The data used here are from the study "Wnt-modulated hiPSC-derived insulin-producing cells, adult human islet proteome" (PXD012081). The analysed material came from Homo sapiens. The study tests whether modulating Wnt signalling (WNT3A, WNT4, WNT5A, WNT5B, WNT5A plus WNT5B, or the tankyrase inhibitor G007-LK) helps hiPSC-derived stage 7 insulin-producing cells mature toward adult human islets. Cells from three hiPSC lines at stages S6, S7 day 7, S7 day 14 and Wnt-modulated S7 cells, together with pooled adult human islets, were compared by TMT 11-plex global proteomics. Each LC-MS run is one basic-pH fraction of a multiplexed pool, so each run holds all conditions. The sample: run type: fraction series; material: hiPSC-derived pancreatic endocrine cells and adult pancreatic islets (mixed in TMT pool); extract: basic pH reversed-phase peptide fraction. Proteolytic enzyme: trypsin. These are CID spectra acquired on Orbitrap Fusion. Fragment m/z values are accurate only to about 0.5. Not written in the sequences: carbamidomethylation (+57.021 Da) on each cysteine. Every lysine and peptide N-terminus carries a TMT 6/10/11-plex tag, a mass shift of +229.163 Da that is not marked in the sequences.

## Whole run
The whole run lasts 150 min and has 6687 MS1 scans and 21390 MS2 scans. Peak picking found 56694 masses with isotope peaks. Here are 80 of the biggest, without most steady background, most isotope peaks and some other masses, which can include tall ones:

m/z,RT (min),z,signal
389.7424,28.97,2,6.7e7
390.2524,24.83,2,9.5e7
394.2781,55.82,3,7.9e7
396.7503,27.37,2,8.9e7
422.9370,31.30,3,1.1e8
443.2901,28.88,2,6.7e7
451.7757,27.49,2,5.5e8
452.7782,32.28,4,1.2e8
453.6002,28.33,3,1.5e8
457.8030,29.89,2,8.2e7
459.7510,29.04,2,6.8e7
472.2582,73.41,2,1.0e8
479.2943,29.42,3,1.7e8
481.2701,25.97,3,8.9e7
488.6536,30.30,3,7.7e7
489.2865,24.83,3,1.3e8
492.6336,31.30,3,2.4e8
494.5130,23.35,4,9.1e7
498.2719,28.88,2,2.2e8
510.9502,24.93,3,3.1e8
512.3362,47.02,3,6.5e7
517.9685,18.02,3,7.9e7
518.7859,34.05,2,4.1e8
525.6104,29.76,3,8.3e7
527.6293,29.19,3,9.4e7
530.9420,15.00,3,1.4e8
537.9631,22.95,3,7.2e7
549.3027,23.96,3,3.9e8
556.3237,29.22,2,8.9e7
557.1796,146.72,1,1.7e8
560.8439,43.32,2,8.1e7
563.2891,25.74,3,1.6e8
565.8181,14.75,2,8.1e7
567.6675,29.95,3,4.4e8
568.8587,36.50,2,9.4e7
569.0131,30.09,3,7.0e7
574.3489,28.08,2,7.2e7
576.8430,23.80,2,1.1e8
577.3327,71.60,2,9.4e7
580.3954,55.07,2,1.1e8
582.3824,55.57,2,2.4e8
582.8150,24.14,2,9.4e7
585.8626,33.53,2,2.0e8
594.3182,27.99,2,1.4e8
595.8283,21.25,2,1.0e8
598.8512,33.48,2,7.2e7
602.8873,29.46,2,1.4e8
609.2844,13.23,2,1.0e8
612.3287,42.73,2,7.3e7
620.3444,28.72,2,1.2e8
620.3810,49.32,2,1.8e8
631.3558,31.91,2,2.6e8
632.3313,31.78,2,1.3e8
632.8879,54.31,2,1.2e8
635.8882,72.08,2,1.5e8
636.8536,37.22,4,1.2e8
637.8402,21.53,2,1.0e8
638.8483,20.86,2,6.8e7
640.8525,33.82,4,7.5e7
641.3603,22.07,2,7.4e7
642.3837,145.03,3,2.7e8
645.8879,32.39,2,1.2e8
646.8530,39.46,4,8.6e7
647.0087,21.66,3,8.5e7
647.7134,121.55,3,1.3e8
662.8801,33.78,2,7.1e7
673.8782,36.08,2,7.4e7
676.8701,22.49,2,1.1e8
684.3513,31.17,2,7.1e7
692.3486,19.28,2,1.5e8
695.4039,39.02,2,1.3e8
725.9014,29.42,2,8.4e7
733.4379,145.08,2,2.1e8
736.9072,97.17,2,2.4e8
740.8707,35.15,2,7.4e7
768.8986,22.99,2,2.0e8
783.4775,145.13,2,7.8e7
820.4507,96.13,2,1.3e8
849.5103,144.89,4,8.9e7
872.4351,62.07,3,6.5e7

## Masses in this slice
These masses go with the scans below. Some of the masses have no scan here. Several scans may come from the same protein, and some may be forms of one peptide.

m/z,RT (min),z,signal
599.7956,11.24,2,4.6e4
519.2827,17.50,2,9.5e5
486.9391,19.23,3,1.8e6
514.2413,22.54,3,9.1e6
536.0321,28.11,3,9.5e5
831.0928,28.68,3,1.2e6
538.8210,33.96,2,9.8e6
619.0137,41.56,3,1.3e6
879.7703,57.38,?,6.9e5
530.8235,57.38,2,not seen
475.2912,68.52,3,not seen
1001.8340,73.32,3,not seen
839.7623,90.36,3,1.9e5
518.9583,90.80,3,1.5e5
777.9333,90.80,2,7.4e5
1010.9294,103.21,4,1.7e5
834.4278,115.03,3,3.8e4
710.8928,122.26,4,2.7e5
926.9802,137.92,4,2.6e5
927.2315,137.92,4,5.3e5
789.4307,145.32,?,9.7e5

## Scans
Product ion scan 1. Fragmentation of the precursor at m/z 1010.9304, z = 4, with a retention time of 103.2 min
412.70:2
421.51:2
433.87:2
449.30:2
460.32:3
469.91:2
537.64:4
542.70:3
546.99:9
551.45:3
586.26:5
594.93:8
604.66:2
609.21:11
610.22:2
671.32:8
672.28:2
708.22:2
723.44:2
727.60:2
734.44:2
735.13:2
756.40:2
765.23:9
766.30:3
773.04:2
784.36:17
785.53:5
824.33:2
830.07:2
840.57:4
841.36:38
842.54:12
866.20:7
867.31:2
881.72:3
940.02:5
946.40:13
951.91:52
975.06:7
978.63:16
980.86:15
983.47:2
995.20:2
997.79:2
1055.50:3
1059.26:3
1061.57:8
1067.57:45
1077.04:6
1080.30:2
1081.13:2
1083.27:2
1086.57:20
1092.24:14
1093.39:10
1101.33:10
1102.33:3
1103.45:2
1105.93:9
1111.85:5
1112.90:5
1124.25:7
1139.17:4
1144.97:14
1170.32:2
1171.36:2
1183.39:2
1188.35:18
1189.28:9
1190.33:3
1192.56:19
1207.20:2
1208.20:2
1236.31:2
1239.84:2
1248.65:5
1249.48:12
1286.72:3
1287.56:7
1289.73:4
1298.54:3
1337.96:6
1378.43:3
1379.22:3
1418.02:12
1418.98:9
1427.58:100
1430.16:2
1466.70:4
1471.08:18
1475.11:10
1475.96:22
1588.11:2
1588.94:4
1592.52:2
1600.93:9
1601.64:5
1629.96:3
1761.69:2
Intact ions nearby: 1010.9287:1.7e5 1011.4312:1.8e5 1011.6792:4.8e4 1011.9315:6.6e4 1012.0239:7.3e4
Peptide candidates:
- ETPNLGPYSPCVLCACNGHSETCDPETGVCNCR	very strong
Interpreted peaks: y24+++ 951.91, y27+++ 1067.57, b6 841.36, y28+++ 1086.57, y20++ 1192.56, b9 1188.35, b5 784.36, y25+++ 980.86, y9 1092.24, b6 isotope 842.54, b23++ or y24-H2O++ 1418.02, y4 609.21, y9 isotope 1093.39, b24++ 1475.11, b8 or b18-H2O++ 1101.33, y27++ 1600.93, b9 isotope 1189.28, y6 765.23, y9++ 546.99, b4 671.32, y7 866.20, y18++ 1077.04, y16++ 940.02, b5 isotope 785.53, b2 460.32, y22++ 1298.54, y23++ 1378.43, y7 isotope 867.31, y4 isotope 610.22, y10 1207.20, y5 708.22, y8 995.20, b4 isotope 672.28, y10 isotope 1208.20

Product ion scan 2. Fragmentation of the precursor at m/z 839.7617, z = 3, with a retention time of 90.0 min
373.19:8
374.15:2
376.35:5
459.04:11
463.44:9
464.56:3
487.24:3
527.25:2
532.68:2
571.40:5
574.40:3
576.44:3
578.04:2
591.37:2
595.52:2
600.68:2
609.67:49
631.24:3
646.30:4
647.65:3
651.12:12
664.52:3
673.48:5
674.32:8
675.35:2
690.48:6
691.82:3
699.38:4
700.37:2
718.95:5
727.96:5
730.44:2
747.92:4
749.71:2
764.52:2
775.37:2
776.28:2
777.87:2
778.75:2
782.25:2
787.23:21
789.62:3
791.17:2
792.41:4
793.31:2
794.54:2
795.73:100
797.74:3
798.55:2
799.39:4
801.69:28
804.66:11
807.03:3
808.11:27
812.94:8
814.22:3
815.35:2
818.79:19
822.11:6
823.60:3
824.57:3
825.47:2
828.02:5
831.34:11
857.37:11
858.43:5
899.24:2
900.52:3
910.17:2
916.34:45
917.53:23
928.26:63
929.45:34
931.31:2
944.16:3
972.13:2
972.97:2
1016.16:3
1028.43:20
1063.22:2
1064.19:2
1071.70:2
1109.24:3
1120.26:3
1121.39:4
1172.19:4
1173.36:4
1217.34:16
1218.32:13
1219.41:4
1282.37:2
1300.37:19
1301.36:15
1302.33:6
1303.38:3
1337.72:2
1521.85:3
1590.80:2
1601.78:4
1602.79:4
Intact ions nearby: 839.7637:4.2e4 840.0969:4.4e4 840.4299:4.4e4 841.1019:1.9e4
Peptide candidates:
- DAASGPEAPM[Oxidation]QPGFPENLSK	very strong
Interpreted peaks: y12++ 795.73, b8 928.26, y9++ 609.67, y6 916.34, b8 isotope 929.45, b14++ 801.69, y6 isotope 917.53, b18++ 1028.43, b11 1300.37, y9 1217.34, b11 isotope 1301.36, y9 isotope 1218.32, b11++ 651.12, b7 857.37, y13++ 831.34, a3 or y6++ 459.04, y2 463.44, b7 isotope 858.43, b14 isotope 1602.79, b12++ 699.38, b14 1601.78, b3 487.24, b5 631.24, y2 isotope 464.56

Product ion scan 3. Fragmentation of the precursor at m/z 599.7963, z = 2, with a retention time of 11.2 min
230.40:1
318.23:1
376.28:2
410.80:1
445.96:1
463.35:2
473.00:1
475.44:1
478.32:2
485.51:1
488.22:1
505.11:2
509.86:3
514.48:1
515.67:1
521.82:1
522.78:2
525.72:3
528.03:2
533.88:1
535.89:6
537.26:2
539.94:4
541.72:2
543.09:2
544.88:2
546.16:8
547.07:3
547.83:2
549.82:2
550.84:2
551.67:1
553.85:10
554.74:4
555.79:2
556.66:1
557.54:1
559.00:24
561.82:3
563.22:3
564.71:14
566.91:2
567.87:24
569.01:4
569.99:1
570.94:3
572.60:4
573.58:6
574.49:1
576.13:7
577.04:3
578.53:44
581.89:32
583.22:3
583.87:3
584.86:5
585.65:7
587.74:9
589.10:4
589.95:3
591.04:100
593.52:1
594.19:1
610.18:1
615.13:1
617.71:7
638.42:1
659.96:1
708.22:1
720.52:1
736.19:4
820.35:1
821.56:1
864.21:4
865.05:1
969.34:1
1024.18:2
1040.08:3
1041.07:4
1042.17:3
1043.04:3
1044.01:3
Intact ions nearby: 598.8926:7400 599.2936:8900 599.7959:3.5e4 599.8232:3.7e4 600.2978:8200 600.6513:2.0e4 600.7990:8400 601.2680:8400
Peptide candidates:
- GSNTFQCR	very strong
Interpreted peaks: precursor-H2O++ 591.04, b4 589.10, b6 864.21, b5 736.19, b7 1024.18, b6 isotope 865.05

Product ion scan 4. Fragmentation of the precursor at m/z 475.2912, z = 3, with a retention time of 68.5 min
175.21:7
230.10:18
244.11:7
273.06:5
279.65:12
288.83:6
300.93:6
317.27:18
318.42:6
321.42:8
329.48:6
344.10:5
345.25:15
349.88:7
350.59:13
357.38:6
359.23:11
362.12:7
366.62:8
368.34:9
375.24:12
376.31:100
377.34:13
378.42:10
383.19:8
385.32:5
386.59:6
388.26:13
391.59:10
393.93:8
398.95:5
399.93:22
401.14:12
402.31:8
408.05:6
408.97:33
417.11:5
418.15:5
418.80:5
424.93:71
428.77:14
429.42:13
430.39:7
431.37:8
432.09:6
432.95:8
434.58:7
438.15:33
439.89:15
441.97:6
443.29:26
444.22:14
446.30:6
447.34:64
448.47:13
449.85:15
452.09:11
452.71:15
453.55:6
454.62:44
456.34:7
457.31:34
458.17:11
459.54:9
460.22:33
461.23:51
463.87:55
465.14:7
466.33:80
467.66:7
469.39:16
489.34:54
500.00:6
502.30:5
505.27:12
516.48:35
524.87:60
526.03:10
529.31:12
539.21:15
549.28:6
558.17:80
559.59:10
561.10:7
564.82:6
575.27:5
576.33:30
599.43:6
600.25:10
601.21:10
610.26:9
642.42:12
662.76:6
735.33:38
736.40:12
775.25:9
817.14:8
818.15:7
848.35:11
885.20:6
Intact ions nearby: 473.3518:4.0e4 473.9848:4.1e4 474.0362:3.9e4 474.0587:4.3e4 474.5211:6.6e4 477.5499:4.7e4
Peptide candidates:
- LYTQLEAK	very strong
Interpreted peaks: y1 376.31, b5++ 424.93, y2 447.34, b7++ 524.87, b6++ 489.34, b4 735.33, y6++ 460.22, y3 576.33, precursor-H2O+++ 469.39, y4++ 345.25, y2 isotope 448.47, y1 isotope 377.34, b4 isotope 736.40, b5 848.35, y1-NH3 or b4-H2O++ 359.23, b4++ 368.34

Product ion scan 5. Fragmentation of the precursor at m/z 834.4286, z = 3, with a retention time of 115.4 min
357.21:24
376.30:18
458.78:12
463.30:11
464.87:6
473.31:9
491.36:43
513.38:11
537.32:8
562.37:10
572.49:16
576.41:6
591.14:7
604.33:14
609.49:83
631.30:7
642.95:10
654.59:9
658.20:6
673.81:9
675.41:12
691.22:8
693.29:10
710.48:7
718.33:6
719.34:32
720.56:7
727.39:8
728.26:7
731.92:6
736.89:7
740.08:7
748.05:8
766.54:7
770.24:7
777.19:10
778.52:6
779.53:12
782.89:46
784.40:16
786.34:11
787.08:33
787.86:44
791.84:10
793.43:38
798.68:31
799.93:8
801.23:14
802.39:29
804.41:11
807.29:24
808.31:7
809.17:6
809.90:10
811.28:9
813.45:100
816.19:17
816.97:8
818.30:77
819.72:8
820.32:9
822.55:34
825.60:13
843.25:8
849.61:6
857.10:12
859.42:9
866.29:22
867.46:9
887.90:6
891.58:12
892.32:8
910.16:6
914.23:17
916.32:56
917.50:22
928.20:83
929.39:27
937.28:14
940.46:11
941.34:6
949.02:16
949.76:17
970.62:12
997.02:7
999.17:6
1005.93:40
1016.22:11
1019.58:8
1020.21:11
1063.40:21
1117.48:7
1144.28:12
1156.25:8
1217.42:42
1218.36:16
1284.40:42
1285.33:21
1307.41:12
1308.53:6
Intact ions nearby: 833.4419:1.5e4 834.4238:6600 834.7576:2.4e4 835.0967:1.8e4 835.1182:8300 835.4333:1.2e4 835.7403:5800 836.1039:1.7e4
Relative to scan 2, this peptide measures about 16.00 Da lighter. Recurring here: that scan's b5, b7, b8, y2, y6, y9 and y9++. Moved by the same mass, divided by the ion's charge: that scan's b11 to 1284.40, b11++ to 642.95, b12++ to 691.22, b14++ to 793.43, b18++ to 1020.21.
Peptide candidates:
- DAASGPEAPMQPGFPENLSK	very strong
Interpreted peaks: b8 928.20, y9++ 609.49, y6 916.32, y12++ 787.86, b11 1284.40, y9 1217.42, b14++ 793.43, y13++ 822.55, b8 isotope 929.39, y6 isotope 917.50, y7 1063.40, b11 isotope 1285.33, b14-H2O++ 784.40, y9 isotope 1218.36, y5-H2O 801.23, b7 857.10, y6++ 458.78, y2 463.30, b18++ 1020.21, b11++ 642.95, b10 1156.25, b12++ 691.22, b5 631.30, y3 576.41

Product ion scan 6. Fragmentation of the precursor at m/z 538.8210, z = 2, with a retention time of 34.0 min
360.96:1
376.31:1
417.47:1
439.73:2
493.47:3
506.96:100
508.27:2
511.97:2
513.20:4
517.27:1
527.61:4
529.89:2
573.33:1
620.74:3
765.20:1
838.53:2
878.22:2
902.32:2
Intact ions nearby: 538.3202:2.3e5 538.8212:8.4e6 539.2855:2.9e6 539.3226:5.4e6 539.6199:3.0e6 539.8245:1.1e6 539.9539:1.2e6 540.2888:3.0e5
Peptide candidates:
- M[Oxidation]ALVLER	strong
Interpreted peaks: no assignments

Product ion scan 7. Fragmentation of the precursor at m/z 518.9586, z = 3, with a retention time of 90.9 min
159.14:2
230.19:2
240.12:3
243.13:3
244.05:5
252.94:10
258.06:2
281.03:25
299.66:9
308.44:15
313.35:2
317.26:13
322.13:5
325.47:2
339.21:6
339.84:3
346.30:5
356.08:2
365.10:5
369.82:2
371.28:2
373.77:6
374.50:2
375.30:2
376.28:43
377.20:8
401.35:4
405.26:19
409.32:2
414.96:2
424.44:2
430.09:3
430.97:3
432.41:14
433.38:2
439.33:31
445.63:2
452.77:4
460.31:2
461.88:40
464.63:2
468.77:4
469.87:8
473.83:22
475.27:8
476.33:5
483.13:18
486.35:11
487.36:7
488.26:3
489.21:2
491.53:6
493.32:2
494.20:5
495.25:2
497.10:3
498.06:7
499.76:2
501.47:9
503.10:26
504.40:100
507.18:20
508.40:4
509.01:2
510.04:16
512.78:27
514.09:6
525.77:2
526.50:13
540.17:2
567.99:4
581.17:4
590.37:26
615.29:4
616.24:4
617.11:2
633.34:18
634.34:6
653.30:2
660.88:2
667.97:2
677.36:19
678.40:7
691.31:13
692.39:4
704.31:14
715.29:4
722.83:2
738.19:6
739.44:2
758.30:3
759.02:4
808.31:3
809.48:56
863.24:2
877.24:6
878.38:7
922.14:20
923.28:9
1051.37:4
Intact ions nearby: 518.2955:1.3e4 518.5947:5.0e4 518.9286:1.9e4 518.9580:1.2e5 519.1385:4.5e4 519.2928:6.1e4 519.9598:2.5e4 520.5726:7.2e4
Peptide candidates:
- VM[Oxidation]FDALEQK	very strong
Interpreted peaks: y2 504.40, b5 809.48, y1 376.28, b6++ 461.88, b8++ 590.37, b5++ 405.26, y3 633.34, y3++ 317.26, b7++ 526.50, y2-H2O 486.35, y2++ 252.94, y1 isotope 377.20, y4++ 373.77, y3 isotope 634.34, y5++ 409.32

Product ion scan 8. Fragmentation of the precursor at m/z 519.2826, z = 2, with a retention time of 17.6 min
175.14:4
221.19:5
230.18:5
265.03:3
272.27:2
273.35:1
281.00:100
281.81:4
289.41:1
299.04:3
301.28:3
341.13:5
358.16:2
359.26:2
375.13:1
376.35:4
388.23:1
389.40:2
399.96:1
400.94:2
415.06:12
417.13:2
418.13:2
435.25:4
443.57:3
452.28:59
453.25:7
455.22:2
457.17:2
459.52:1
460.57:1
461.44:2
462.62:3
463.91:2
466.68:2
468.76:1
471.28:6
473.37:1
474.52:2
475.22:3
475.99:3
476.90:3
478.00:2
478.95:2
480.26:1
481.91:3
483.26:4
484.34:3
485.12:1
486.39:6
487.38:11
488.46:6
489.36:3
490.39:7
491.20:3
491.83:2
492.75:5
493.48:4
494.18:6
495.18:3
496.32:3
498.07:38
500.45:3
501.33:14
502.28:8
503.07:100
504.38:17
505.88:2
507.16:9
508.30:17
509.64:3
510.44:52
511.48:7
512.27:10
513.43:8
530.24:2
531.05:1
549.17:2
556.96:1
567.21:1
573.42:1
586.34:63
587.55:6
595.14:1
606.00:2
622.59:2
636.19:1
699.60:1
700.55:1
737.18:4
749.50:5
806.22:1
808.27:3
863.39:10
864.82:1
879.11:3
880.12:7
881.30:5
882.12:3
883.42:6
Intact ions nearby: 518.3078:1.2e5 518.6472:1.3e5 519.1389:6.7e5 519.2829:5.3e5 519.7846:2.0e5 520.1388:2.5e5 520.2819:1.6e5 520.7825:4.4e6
Peptide candidates:
- AGLDYNR	very strong
Interpreted peaks: b4 586.34, y3 452.28, precursor-H2O++ 510.44, b6 863.39, b3 471.28, b5 749.50, y3-NH3 435.25, y1 175.14, b1 301.28, y4-H2O 549.17

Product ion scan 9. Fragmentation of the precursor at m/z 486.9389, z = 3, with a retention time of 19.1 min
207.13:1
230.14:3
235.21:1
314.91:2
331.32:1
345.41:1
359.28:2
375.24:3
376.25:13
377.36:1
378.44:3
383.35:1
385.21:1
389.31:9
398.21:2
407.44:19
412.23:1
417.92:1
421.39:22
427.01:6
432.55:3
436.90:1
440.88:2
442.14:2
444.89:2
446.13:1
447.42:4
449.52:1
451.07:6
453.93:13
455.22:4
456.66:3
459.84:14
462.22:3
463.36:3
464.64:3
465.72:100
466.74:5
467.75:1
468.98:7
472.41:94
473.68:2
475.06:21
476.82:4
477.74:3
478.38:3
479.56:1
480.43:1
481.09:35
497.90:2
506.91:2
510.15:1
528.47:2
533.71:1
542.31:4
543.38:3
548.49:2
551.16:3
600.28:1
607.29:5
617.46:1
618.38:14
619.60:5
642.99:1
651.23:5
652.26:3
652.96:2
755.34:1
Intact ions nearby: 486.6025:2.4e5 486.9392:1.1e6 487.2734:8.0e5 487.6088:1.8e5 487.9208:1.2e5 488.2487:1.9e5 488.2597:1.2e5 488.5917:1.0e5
Peptide candidates:
- EM[Oxidation]TPHEIK	very strong
Interpreted peaks: y2-NH3 472.41, precursor-H2O+++ 481.09, b5++ 421.39, y3 618.38, y1 376.25, b3 607.29, y4++ 378.44, y1 isotope 377.36

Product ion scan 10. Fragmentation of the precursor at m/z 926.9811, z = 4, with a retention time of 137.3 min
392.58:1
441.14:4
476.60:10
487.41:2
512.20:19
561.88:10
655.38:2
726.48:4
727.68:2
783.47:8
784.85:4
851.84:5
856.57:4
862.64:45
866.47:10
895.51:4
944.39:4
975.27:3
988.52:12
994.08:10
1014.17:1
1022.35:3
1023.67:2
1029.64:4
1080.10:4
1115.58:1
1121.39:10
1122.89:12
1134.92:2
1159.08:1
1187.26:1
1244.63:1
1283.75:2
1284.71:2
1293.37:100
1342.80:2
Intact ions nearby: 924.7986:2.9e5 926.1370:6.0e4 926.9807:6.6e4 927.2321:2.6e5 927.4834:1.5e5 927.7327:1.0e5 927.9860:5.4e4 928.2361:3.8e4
Peptide candidates:
- EQPAAGPAAVPGGGSATAVRPPVPAVDFGNAQEAYR	strong
Interpreted peaks: b9++ 512.20, b10 1121.39, b8++ 476.60, b6 783.47, b5 726.48, y27+++ 895.51, b9 1022.35, y30+++ 975.27, y26-H2O++ 1283.75, b23++ 1134.92, b4 655.38, b2 487.41

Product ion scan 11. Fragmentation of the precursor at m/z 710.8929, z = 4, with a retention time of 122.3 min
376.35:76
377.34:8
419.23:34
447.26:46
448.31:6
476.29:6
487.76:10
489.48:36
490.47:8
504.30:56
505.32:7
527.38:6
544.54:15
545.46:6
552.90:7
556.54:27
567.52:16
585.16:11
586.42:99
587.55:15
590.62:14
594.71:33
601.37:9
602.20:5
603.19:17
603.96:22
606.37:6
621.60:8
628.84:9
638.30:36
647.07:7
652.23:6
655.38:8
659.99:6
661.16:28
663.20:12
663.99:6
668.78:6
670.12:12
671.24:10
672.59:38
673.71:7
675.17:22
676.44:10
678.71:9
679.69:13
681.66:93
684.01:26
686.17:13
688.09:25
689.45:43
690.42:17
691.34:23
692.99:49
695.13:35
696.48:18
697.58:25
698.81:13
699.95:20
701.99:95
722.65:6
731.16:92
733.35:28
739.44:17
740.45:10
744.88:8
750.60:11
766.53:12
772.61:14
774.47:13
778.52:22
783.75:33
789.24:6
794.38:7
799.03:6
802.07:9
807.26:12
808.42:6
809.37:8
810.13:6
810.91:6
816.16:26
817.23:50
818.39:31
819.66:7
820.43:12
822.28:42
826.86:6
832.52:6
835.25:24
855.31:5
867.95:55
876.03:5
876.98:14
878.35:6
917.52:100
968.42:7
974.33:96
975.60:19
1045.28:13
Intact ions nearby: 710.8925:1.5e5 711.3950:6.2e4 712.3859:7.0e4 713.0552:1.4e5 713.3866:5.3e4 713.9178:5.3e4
Peptide candidates:
- TPVFQSSQTSSVSSVNPSVTTIK via the M+1 peak	very strong
Interpreted peaks: y11++ 681.66, y12++ 731.16, y1 376.35, y2 489.48, b13++ 783.75, y4 691.34, y5-H2O 772.61, y3 590.62, y2 isotope 490.47, y1 isotope 377.34, b3 527.38

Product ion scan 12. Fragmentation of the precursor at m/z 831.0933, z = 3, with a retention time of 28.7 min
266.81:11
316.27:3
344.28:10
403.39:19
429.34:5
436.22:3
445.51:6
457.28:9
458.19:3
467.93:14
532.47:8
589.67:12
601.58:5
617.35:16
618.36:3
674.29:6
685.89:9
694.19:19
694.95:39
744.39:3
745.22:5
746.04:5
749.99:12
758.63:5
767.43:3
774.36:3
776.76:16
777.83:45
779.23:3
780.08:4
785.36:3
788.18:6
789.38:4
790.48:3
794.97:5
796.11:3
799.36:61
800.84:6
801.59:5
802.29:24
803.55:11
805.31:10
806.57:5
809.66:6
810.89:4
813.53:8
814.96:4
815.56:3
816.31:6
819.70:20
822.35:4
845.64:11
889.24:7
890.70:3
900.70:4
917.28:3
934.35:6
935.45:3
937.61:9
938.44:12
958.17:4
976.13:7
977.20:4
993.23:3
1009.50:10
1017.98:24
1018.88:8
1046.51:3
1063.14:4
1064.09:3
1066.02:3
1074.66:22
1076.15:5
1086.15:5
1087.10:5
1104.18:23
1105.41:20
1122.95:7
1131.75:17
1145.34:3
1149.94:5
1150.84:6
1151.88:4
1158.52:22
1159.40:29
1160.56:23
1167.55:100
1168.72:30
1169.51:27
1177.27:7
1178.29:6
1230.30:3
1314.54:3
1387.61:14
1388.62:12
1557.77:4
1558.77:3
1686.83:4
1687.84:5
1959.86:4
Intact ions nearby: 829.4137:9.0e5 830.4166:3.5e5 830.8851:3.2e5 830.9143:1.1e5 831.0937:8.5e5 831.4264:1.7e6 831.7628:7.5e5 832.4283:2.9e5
Peptide candidates:
- NLCGQSSQPLNEEGSEKR	very strong
Interpreted peaks: y8-H2O or b17++ 1159.40, y16++ 1017.98, b5 802.29, y17++ 1074.66, y10++ 694.19, y5++ 403.39, b3 617.35, y10 1387.61, y6++ 467.93, y10 isotope 1388.62, y15++ 938.44, y8++ 589.67, y2++ 266.81, y13++ 845.64, y5 805.31, b1 344.28, b2 457.28, y2 or y7++ 532.47, b6 889.24, y6 934.35, b4 674.29, b13 isotope 1687.84, a2 429.34, b13 1686.83, b16 1959.86, b12 1557.77, b3 isotope 618.36, y7-NH3 1046.51, b12 isotope 1558.77, y6 isotope 935.45, b12++ 779.23, b2 isotope 458.19, b10 1314.54, b5-NH3 785.36

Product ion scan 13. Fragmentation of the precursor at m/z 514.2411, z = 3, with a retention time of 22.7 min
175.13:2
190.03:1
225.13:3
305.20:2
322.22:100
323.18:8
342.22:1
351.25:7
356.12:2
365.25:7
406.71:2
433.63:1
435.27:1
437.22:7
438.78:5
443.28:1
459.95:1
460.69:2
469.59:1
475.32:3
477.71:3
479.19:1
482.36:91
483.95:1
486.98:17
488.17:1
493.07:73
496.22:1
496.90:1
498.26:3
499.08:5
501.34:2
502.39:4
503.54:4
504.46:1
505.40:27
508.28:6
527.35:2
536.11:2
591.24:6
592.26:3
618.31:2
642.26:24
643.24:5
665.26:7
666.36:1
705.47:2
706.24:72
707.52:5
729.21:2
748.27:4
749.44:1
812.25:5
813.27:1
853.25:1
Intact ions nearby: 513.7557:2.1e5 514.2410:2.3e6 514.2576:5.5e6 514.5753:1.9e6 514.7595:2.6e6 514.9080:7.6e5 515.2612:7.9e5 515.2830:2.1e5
Peptide candidates:
- CDSHM[Oxidation]ETFLR	strong
Interpreted peaks: b2 505.40, b2-H2O 486.98, b4++ 365.25, y5 665.26, y6 812.25, b5++ 438.78, y7++ 475.32, y6++ 406.71, y4 536.11, b2-H2O isotope 488.17, y5 isotope 666.36, y6 isotope 813.27

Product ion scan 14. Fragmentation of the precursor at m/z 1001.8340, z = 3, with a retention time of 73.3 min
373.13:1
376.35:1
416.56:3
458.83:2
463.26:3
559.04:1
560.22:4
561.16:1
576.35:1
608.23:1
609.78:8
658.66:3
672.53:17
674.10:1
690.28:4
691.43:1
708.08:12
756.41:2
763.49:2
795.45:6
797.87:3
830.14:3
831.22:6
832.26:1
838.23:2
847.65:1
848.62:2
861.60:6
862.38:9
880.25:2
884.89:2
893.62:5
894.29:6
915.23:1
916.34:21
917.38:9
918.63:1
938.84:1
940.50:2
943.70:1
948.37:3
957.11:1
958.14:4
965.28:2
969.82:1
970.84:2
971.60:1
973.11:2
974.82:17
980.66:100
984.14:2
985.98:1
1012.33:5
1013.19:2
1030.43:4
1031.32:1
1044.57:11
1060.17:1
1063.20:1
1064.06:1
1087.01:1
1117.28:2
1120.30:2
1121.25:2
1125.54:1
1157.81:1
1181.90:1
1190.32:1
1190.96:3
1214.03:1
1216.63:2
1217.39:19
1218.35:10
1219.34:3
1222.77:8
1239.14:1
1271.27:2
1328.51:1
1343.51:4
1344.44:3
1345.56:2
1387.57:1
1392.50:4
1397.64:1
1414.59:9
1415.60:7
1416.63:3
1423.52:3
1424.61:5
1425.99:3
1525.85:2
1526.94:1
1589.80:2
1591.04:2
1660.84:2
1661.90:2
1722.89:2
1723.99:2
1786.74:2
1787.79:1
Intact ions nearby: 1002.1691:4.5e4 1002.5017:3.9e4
Compared with scan 2, the neutral mass is about 486.22 Da heavier. Shared peaks include that scan's y2, y6, y9, y9++ and y12++. Shifted by that mass, divided by the ion's charge: that scan's b5 to 1117.28 (b10 here), b7 to 1343.51 (b12 here), b8 to 1414.59 (b13 here), b14++ to 1044.57 (b19++ here).
Peptide candidates:
- GASDRDAASGPEAPM[Oxidation]QPGFPENLSK	very strong
Interpreted peaks: y6 916.34, y9 1217.39, b12++ 672.53, b13++ 708.08, b19++ 1044.57, y9 isotope 1218.35, y6 isotope 917.38, b13 1414.59, y21++ 1222.77, y9++ 609.78, b13 isotope 1415.60, y12++ 795.45, b6 831.22, b4 560.22, b12 1343.51, y4 690.28, y2 463.26, b12 isotope 1344.44, y6++ 458.83, b18++ 970.84, b14++ 756.41, y12 1589.80, b10 1117.28, b6 isotope 832.26, b4 isotope 561.16, y4 isotope 691.43

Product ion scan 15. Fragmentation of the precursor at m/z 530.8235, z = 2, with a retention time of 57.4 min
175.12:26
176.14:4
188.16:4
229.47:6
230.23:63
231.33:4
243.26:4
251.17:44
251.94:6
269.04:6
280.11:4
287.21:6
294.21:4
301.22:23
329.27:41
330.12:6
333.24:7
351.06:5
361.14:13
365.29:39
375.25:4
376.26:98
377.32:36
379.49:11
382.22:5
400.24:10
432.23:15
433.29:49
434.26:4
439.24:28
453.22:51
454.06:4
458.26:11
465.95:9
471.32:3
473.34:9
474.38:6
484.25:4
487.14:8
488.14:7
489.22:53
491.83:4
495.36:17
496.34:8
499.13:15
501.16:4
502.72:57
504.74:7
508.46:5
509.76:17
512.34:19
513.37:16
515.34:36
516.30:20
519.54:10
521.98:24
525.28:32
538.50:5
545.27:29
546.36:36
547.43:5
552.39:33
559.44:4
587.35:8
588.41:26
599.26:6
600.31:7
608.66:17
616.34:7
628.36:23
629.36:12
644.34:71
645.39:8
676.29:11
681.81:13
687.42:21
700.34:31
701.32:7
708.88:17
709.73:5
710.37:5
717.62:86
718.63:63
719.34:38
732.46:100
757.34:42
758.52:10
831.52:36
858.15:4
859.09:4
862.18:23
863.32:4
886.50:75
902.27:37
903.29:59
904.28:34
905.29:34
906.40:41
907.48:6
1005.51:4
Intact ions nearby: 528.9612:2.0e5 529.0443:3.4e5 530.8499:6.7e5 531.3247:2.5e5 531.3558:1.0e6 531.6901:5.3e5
Peptide candidates:
- MALVLER	strong
Interpreted peaks: b6 886.50, b4 644.34, b5 757.34, y6 700.34, b3 545.27, y1 175.12, precursor-H2O++ 521.98, b2 432.23, b1 361.14, b5 isotope 758.52, y3-NH3 400.24, b4 isotope 645.39, a4 616.34, y6 isotope 701.32, a1 333.24

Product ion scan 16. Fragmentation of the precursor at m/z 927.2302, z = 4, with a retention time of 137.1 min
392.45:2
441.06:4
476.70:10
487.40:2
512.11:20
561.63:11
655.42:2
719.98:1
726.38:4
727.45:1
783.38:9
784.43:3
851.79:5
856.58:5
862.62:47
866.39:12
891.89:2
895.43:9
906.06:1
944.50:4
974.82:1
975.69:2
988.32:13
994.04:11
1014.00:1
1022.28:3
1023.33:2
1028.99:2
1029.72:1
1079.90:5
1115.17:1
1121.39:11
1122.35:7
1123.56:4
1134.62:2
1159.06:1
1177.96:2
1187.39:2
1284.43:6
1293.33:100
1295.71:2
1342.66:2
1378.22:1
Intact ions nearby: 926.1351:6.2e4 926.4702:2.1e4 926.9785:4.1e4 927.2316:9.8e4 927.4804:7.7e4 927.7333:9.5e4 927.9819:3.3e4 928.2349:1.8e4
Peptide candidates:
- EQPAAGPAAVPGGGSATAVRPPVPAVDFGN[Deamidated]AQEAYR	very weak
- EQPAAGPAAVPGGGSATAVRPPVPAVDFGNAQ[Deamidated]EAYR	very weak
Interpreted peaks for the first candidate: y26++ 1293.33, y26+++ 862.62, b9++ 512.11, b20++ or y31-H2O+++ 988.32, y16++ 866.39, b10++ 561.63, y18++ 994.04, b10 1121.39, y27+++ 895.43, b6 783.38, b10 isotope 1122.35, y20++ 1079.90, b5 726.38, y17++ 944.50, b6 isotope 784.43, b9 1022.28, y27++ 1342.66, b23++ 1134.62, y23++ 1187.39, b9 isotope 1023.33, b5 isotope 727.45

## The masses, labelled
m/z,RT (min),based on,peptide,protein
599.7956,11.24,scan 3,GSNTFQCR,SYNE2
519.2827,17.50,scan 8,AGLDYNR,SYNE2
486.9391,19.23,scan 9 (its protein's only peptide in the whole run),EM[Oxidation]TPHEIK,PHKA2 (rests on one peptide)
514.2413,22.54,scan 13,CDSHM[Oxidation]ETFLR,PRODH
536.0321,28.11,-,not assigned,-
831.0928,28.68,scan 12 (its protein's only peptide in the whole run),NLCGQSSQPLNEEGSEKR,TMEM176B (rests on one peptide)
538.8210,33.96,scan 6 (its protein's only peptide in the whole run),M[Oxidation]ALVLER,TKFC (rests on one peptide)
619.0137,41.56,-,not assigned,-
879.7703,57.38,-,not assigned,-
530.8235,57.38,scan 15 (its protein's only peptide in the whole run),MALVLER,TKFC (rests on one peptide)
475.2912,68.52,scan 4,LYTQLEAK,SYNE2
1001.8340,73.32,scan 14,GASDRDAASGPEAPM[Oxidation]QPGFPENLSK,ADO
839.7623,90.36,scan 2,DAASGPEAPM[Oxidation]QPGFPENLSK,ADO
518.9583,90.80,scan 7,VM[Oxidation]FDALEQK,USP47
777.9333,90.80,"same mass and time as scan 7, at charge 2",VM[Oxidation]FDALEQK,USP47
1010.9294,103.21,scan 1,ETPNLGPYSPCVLCACNGHSETCDPETGVCNCR,LAMC1
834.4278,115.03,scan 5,DAASGPEAPMQPGFPENLSK,ADO
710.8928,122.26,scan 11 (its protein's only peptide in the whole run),TPVFQSSQTSSVSSVNPSVTTIK via the M+1 peak,GOLGA5 (rests on one peptide)
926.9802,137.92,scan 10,EQPAAGPAAVPGGGSATAVRPPVPAVDFGNAQEAYR,PRODH
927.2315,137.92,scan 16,EQPAAGPAAVPGGGSATAVRPPVPAVDFGN[Deamidated]AQEAYR (only a guess),"PRODH, if the peptide is right"
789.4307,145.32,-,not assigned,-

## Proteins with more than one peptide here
- Scans 2, 5 and 14: 2 peptides of 2-aminoethanethiol dioxygenase (ADO, Q96SZ5). These scans cover residues 29-53 of its 270 residues.
- Scans 3, 4 and 8: 3 peptides of Nesprin-2 (SYNE2, Q8WXH0). These scans cover residues 84-91, 2461-2468 and 4630-4636 of its 6885 residues.
- Scans 10 and 13: 2 peptides of Proline dehydrogenase 1, mitochondrial (PRODH, O43272). These scans cover residues 28-63 and 208-217 of its 600 residues. Scan 16 may belong here too.